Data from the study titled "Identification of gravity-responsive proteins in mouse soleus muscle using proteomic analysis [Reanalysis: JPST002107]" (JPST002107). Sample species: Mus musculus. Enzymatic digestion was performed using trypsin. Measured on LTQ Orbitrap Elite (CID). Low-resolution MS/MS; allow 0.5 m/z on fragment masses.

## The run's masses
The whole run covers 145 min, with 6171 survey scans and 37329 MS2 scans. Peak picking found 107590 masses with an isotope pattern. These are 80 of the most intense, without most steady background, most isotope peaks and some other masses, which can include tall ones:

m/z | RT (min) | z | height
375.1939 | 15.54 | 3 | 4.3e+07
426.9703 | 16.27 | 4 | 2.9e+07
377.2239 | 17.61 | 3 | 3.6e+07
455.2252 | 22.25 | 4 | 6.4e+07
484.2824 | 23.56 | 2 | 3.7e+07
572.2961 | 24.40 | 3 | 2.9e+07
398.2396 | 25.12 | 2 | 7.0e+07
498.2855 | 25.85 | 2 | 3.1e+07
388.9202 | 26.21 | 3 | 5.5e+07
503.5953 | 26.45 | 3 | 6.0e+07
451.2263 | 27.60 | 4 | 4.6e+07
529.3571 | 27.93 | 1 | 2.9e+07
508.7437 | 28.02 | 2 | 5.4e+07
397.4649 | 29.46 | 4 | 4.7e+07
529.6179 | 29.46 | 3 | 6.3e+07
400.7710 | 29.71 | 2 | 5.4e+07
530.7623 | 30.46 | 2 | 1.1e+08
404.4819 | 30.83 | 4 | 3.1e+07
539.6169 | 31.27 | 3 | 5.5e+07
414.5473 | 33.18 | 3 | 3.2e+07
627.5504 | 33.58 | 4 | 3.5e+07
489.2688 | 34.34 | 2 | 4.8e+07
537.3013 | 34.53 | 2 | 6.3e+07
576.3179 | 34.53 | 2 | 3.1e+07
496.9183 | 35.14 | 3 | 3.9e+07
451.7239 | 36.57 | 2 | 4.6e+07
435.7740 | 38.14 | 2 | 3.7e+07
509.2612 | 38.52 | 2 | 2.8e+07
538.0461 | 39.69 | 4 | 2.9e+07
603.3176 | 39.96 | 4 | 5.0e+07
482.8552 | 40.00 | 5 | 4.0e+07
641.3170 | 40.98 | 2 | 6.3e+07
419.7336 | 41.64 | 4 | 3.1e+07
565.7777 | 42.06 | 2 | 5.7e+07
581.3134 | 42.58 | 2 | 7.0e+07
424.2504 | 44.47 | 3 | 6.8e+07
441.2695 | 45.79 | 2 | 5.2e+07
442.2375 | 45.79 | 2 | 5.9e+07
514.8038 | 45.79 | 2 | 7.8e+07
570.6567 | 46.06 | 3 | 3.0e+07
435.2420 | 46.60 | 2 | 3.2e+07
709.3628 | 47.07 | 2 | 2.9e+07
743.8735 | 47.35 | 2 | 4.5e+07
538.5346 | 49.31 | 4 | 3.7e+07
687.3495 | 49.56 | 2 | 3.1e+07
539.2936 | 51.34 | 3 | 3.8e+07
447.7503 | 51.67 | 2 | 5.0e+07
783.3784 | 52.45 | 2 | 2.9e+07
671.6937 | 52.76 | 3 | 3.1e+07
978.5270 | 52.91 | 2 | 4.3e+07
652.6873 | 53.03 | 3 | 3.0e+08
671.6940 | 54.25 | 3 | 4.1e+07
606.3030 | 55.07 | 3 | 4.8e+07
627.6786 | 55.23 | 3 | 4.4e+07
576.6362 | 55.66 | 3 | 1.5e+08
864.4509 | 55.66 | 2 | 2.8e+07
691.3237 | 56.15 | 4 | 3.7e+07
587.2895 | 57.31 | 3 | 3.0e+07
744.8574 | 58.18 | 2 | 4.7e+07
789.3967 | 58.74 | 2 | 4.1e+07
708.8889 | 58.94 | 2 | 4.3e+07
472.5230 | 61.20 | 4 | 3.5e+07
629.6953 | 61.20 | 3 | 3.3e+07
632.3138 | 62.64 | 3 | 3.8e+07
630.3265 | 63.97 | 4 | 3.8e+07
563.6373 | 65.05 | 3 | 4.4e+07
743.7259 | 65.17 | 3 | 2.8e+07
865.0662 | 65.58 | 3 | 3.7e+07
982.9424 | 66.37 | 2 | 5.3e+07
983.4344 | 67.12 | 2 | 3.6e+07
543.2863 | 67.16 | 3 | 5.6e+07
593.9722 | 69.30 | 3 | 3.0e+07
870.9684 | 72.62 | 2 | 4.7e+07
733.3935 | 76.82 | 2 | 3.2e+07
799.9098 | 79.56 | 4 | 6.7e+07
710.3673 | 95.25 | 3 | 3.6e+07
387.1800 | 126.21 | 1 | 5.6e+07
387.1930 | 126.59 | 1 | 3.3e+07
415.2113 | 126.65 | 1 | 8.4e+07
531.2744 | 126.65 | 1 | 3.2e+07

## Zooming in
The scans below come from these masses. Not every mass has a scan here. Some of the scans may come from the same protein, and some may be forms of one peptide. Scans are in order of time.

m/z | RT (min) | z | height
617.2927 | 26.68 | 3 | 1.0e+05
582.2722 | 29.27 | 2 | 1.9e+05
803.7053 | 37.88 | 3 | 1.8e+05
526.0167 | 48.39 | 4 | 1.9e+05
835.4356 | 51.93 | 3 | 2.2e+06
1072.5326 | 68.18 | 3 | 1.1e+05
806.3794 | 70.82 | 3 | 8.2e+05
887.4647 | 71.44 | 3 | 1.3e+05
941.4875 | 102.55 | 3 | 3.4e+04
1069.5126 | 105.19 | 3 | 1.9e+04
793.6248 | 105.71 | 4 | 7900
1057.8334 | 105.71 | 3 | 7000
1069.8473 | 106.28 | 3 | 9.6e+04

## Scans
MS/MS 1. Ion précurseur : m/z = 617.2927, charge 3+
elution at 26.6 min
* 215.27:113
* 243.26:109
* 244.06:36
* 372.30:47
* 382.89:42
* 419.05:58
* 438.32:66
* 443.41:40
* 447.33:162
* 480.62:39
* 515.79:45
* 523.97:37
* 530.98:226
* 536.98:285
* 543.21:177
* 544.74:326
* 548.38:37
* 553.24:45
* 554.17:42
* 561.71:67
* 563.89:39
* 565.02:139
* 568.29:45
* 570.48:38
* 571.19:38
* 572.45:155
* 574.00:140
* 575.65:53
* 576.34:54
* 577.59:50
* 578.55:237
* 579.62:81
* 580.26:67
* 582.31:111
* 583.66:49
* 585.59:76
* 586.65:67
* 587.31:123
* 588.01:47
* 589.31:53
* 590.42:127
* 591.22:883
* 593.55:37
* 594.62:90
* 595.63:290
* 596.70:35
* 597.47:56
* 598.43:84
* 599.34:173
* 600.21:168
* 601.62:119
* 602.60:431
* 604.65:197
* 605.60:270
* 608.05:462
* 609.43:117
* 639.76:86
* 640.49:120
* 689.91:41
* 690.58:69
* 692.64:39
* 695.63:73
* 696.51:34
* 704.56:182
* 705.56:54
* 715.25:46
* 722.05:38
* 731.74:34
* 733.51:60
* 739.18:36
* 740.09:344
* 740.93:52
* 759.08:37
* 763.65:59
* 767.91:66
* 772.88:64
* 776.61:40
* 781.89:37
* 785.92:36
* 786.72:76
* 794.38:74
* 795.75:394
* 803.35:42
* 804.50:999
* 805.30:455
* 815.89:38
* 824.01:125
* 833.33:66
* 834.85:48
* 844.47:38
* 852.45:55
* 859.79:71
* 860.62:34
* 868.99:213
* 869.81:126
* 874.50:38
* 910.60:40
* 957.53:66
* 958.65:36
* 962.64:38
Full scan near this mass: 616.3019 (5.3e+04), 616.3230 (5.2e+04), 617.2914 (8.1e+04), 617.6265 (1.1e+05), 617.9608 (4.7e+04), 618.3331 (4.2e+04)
First choice: unknown

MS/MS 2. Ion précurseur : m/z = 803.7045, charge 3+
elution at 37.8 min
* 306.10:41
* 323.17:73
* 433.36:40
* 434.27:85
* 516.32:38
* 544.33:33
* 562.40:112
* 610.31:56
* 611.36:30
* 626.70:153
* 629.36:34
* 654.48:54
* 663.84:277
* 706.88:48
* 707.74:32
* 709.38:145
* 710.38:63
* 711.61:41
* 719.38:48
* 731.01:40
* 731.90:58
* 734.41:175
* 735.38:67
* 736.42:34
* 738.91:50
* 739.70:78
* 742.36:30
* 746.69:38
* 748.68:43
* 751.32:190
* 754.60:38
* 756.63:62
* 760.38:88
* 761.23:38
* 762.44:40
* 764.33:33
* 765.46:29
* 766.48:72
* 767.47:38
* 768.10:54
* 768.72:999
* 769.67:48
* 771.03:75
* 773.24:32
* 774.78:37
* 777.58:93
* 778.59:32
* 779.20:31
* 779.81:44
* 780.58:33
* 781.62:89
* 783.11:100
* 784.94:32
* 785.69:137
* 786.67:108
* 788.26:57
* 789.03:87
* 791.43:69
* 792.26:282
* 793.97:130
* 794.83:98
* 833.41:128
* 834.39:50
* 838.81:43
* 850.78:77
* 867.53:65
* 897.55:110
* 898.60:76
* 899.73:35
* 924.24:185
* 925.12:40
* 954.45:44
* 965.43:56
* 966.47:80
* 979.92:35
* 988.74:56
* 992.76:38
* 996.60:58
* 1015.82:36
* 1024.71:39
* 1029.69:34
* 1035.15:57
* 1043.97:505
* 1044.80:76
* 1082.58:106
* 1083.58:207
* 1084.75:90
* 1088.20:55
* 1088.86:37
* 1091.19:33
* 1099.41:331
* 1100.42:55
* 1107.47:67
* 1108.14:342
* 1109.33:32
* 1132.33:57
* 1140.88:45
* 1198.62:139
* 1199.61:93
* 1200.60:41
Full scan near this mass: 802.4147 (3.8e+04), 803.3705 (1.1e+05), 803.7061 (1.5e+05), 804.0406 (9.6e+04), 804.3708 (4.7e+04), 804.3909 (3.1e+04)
First choice: (+42.01)-HQGVM(+15.99)VGMGQKDSYVGDEAQSK (80%); alternatively (+42.01)-H(+15.99)QGVMVGMGQKDSYVGDEAQSK (5%)
From: Actin, alpha skeletal muscle (Acta1, P68134) (or a close relative)
Assignments (best match):
| m/z | ion |
|---|---|
| 433.36 | y4 |
| 562.40 | y5 |
| 734.41 | y7 |
| 833.41 | y8 |
| 996.60 | y9 |
| 1198.62 | y11 |
| 789.03 | b14^2 |
| 544.33 | y5-H2O |
| 663.84 | y12^2 or b12^2 |
| 1083.58 | y10 or b10 |
| 735.38 | y7+i |
| 834.39 | y8+i |
| 1199.61 | y11+i |

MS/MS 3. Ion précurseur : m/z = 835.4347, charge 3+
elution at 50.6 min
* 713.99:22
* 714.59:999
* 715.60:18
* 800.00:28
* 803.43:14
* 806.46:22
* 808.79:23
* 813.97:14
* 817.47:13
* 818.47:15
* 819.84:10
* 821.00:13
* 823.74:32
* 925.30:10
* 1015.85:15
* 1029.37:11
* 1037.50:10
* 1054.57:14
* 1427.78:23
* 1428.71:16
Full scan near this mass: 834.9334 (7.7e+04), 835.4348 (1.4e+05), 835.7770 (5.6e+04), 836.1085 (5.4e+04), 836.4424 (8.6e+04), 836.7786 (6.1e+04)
First choice: YGRLYYEESLRPNFPVSIGNK via the M+2 peak (90%)
From: Complement factor H (Cfh, P06909)
Assignments:
| m/z | ion |
|---|---|
| 714.59 | y7 or y13^2 |

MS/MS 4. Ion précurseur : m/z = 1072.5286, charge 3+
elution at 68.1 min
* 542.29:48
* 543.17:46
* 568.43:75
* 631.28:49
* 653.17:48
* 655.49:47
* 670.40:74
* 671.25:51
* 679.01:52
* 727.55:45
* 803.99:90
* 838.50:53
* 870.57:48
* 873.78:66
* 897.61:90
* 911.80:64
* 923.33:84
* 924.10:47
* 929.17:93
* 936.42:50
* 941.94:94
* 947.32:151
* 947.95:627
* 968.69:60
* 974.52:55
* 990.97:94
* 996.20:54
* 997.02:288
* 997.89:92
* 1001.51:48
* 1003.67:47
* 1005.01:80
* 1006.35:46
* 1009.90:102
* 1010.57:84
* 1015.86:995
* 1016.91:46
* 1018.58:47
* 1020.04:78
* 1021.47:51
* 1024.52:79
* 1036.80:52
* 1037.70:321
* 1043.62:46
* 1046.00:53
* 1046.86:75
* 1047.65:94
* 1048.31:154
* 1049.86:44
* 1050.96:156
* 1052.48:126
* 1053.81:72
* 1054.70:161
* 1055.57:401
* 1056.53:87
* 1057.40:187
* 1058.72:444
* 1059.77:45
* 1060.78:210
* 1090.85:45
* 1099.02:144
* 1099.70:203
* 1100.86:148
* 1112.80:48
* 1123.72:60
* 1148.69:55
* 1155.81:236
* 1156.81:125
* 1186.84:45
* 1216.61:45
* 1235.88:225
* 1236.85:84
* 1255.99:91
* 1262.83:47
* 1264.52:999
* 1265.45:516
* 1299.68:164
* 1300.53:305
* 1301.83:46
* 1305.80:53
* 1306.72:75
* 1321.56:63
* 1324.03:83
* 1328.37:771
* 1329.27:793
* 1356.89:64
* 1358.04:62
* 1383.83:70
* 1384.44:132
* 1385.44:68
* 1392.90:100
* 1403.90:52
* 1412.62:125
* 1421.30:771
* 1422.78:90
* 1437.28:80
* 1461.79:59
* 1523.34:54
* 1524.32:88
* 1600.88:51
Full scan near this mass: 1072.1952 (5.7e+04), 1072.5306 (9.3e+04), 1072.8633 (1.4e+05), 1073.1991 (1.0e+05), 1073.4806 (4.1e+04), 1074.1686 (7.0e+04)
First choice: GIGFGQGAGC(+57.02)LSTDTGEHLGLQFQQSPKPAR via the M+1 peak (85%)
From: Cysteine and glycine-rich protein 3 (Csrp3, P50462)
Assignments:
| m/z | ion |
|---|---|
| 568.43 | y5 |
| 655.49 | y6 |
| 1058.72 | y9 |
| 1356.89 | y12 |
| 803.99 | y14^2 |
| 947.95 | y17^2 |
| 1005.01 | y18^2 |
| 1055.57 | y19^2 |
| 1099.02 | y20^2 |
| 1155.81 | y21^2 |
| 1235.88 | y22^2 |
| 1264.52 | y23^2 |
| 1328.37 | y25^2 |
| 1015.86 | y29^3 |
| 1018.58 | b11 |
| 1321.56 | b14 |
| 1422.78 | b15 |
| 1216.61 | b24^2 |
| 1324.03 | b26^2 |
| 542.29 | b6-H2O |
| 1299.68 | y11 or y24^2 |
| 1059.77 | y9+i |
| 1358.04 | y12+i |

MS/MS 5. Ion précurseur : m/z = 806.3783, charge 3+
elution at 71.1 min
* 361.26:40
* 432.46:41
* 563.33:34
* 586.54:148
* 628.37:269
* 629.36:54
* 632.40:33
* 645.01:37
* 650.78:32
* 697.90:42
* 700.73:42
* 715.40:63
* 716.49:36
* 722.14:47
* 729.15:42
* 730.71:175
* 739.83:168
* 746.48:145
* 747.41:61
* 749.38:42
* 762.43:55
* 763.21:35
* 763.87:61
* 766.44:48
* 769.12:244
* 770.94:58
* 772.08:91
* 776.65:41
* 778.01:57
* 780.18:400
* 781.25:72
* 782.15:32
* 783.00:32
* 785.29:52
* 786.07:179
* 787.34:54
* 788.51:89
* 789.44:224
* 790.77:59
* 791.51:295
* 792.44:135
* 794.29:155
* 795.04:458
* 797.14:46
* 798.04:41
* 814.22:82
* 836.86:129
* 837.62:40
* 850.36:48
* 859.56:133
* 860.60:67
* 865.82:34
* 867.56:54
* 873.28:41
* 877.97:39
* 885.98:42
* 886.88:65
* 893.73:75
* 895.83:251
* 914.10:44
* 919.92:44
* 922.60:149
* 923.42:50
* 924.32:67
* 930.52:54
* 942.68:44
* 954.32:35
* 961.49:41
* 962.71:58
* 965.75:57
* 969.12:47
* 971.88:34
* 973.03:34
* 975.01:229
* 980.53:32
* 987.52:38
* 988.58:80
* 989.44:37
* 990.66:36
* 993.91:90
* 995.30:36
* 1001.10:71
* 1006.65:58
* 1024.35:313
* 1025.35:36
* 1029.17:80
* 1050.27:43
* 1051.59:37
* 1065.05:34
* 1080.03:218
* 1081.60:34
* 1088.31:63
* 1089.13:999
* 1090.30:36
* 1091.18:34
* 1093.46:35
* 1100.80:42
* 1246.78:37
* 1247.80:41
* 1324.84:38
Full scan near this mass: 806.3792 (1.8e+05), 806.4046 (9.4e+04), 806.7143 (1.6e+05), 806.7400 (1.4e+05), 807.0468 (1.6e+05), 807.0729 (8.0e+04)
First choice: none found

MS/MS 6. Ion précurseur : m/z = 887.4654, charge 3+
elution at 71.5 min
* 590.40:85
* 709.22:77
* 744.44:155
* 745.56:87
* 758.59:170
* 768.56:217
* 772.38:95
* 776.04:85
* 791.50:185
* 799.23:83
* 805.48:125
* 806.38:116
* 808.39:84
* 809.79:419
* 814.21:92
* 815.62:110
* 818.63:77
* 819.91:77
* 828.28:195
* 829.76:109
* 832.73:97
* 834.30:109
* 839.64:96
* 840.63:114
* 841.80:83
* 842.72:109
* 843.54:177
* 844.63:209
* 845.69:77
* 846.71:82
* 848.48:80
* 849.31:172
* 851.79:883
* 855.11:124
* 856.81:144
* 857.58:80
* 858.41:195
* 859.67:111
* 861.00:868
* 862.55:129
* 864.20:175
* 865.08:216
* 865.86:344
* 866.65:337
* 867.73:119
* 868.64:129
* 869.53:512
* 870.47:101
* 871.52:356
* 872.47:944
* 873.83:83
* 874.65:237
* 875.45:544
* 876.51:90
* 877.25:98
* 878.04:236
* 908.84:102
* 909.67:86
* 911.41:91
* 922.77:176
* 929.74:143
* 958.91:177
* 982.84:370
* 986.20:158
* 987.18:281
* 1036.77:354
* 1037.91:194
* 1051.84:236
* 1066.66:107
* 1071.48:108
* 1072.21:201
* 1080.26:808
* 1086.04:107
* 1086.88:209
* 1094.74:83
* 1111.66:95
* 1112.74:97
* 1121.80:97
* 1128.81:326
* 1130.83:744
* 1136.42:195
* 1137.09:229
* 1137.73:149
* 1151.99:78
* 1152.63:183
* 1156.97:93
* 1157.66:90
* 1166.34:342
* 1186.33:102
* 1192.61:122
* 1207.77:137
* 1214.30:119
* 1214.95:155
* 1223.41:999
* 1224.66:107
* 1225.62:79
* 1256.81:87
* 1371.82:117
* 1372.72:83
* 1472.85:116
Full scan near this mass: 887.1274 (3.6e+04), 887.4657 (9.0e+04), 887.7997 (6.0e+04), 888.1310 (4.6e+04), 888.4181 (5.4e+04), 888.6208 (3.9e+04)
First choice: TLNATGEEIIQQSSKTDVNILQEK via the M+1 peak (99%)
From: Dystrophin (Dmd, P11531)
Assignments:
| m/z | ion |
|---|---|
| 744.44 | y6 |
| 843.54 | y7 |
| 809.79 | y14^2 |
| 865.86 | y15^2 |
| 922.77 | y16^2 |
| 987.18 | y17^2 |
| 1051.84 | y18^2 |
| 1080.26 | y19^2 |
| 1130.83 | y20^2 |
| 1166.34 | y21^2 |
| 1223.41 | y22^2 |
| 851.79 | b16^2 |
| 1072.21 | b20^2 |
| 1128.81 | b21^2 |
| 1192.61 | b22^2 |
| 911.41 | b9-H2O |
| 1152.63 | b11-H2O |

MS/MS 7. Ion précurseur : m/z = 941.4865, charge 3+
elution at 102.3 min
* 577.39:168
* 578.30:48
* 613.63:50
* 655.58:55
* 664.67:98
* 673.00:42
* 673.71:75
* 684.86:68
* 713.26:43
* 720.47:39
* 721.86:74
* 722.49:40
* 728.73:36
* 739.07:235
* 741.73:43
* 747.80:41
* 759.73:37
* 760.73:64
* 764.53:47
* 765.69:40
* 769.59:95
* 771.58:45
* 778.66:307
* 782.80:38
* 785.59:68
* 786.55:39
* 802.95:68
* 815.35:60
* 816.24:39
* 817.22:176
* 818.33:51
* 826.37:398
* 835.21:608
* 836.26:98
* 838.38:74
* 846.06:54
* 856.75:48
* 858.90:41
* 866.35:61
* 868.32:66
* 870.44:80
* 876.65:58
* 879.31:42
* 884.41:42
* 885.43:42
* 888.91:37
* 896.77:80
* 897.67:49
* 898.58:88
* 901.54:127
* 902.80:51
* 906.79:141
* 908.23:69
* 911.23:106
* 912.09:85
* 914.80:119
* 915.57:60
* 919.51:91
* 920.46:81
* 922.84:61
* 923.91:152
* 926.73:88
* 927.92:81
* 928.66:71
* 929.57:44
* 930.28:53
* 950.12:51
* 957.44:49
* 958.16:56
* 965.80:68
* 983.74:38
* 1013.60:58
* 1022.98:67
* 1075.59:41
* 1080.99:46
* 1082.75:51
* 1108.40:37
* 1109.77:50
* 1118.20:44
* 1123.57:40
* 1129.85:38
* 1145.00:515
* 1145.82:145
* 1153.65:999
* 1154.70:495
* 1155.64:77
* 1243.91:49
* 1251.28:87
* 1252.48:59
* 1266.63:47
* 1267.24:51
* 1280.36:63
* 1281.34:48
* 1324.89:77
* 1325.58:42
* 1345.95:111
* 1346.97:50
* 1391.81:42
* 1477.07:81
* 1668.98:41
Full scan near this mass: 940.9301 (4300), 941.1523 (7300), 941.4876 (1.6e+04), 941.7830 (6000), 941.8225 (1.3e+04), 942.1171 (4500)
First choice: no reliable match

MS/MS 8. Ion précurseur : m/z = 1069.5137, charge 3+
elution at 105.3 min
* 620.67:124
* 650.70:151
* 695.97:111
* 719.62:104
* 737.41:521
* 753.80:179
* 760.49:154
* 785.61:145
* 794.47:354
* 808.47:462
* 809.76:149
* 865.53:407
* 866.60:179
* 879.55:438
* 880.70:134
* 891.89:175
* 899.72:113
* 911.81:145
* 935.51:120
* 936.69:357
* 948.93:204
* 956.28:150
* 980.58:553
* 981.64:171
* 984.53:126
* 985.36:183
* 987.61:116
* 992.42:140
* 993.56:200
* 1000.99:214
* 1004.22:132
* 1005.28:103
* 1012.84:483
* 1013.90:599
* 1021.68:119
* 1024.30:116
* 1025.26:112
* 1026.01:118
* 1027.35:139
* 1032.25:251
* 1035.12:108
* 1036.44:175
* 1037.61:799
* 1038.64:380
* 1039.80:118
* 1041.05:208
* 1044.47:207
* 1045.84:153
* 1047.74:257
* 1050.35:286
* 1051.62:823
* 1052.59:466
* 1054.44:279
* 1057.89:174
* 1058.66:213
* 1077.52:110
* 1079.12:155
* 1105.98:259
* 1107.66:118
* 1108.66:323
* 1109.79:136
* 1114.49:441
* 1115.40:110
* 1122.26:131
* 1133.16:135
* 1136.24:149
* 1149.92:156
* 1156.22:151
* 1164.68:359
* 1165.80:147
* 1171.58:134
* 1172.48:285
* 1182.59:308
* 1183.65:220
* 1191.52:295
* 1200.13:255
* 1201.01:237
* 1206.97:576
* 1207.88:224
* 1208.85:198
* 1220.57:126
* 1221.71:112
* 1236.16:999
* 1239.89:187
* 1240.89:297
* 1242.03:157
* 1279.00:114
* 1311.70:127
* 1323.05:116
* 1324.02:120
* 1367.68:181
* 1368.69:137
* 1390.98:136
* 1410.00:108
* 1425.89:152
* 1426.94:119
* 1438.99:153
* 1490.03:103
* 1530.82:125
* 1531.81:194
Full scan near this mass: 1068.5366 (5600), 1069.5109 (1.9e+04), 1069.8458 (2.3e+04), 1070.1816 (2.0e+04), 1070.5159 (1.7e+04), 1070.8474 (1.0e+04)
First choice: no reliable match

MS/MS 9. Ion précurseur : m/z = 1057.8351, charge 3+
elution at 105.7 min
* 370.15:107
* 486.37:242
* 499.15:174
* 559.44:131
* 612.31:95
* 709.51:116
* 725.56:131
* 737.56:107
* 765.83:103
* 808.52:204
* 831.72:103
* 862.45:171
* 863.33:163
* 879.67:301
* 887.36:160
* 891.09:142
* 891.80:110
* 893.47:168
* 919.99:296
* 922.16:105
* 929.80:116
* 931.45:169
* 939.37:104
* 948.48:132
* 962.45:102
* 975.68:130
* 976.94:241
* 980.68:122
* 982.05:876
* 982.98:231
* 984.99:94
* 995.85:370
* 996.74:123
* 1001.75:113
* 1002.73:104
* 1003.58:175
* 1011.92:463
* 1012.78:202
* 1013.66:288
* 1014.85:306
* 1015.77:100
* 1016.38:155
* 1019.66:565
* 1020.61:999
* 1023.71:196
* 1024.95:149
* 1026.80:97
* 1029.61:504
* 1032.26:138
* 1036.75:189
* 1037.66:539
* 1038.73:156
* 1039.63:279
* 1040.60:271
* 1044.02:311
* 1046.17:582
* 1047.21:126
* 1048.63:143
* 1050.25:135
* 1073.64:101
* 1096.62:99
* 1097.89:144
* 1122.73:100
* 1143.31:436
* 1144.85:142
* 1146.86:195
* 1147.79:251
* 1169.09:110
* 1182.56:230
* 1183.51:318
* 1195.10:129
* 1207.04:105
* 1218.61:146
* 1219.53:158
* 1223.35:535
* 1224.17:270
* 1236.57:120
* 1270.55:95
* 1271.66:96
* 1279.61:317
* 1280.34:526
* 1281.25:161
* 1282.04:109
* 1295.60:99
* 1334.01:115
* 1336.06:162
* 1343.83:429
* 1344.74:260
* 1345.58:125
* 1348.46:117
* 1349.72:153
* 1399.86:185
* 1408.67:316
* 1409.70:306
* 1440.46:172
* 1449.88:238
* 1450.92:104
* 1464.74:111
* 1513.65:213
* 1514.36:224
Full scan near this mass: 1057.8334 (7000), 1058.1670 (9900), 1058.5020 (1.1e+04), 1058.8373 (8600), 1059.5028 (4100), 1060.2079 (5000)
First choice: DIKEKLC(+57.02)YVALDFENEMATAASSSSLEK with a sodium ion in place of a proton (+21.982 Da); the site is not settled (90%)
From: Actin, alpha skeletal muscle (Acta1, P68134) (or a close relative)
Assignments:
| m/z | ion |
|---|---|
| 737.56 | y7 |
| 808.52 | y8 |
| 879.67 | y9 |
| 980.68 | y10 |
| 1011.92 | y19^2 |
| 1143.31 | y21^2 |
| 1223.35 | y22^2 |
| 1279.61 | y23^2 |
| 1343.83 | y24^2 |
| 982.05 | y26^3 |
| 1019.66 | y27^3 |
| 486.37 | b4 |
| 887.36 | b7 |
| 995.85 | b16^2 |
| 1096.62 | b18^2 |
| 962.45 | y10-H2O |
| 709.51 | b6-H2O |
| 862.45 | y16^2 or y9-NH3 |
| 919.99 | y17^2 or b15^2 |
| 1182.56 | y12 or b20^2 |

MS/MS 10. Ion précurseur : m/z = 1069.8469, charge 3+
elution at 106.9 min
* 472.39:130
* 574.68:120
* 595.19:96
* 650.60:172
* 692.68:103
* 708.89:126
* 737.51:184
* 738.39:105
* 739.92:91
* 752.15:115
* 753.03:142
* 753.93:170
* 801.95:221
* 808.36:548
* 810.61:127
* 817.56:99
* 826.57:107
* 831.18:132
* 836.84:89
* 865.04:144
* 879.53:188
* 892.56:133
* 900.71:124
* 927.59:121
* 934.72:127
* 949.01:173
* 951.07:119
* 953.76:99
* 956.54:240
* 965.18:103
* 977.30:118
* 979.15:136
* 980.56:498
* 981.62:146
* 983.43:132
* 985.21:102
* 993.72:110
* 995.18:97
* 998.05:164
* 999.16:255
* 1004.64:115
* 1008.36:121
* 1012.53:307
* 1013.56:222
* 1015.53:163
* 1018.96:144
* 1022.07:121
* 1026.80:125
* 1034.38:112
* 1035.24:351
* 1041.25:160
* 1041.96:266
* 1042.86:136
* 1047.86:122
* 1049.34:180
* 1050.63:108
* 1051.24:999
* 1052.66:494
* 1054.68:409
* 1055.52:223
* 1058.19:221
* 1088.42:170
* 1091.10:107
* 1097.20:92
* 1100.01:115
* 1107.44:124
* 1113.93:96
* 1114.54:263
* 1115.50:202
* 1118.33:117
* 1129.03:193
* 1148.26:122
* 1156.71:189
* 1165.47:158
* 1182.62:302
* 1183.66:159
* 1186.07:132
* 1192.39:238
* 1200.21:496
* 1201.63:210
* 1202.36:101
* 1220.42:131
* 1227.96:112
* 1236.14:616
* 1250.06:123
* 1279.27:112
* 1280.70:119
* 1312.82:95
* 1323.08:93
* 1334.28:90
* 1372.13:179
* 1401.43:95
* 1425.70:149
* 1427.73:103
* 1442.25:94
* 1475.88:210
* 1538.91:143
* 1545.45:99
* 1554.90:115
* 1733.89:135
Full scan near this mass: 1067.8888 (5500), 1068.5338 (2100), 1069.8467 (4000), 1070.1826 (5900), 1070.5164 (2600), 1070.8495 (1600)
First choice: DIKEK(+58.01)LC(+57.02)YVALDFENEMATAASSSSLEK (35%); alternatively DIK(+58.01)EKLC(+57.02)YVALDFENEMATAASSSSLEK (35%)
From: Actin, alpha skeletal muscle (Acta1, P68134) (or a close relative), if the peptide is right
Assignments (best match):
| m/z | ion |
|---|---|
| 737.51 | y7 |
| 808.36 | y8 |
| 879.53 | y9 |
| 980.56 | y10 |
| 1182.62 | y12 |
| 1425.70 | y14 |
| 1050.63 | y20^2 |
| 753.93 | b12^2 |
| 949.01 | b15^2 |
| 1114.54 | b18^2 |
| 1236.14 | b21^2 |
| 1323.08 | b23^2 |
| 1004.64 | b16-H2O^2 |
| 738.39 | y7+i |
| 981.62 | y10+i |
| 1183.66 | y12+i |

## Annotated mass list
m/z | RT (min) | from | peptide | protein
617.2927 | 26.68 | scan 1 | unlabelled | -
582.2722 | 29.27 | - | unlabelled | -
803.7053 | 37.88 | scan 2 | (+42.01)-HQGVM(+15.99)VGMGQKDSYVGDEAQSK (site uncertain) | Acta1 (or a close relative)
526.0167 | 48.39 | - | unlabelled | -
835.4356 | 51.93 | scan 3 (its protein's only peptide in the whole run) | YGRLYYEESLRPNFPVSIGNK via the M+2 peak | Cfh (rests on one peptide)
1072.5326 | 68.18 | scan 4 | GIGFGQGAGC(+57.02)LSTDTGEHLGLQFQQSPKPAR via the M+1 peak | Csrp3
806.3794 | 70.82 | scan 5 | unlabelled | -
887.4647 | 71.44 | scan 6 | TLNATGEEIIQQSSKTDVNILQEK via the M+1 peak | Dmd
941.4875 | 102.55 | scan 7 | unlabelled | -
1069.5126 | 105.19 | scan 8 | unlabelled | -
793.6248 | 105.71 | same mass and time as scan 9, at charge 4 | DIKEKLC(+57.02)YVALDFENEMATAASSSSLEK and a sodium ion in place of a proton (+21.982 Da), position not fixed by the fragments | Acta1 (or a close relative)
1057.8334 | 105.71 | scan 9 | DIKEKLC(+57.02)YVALDFENEMATAASSSSLEK + a sodium ion in place of a proton (+21.982 Da) (site open) | Acta1 (or a close relative)
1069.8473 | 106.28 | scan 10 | DIKEK(+58.01)LC(+57.02)YVALDFENEMATAASSSSLEK (only a guess) | Acta1 (or a close relative), if the peptide is right

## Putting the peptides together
- Scans 2 and 9: 2 peptides of Actin, alpha skeletal muscle (Acta1, P68134). These scans cover residues 42-63 and 213-240 of its 377 residues. Each could also come from a close relative. Scan 10 may belong here too.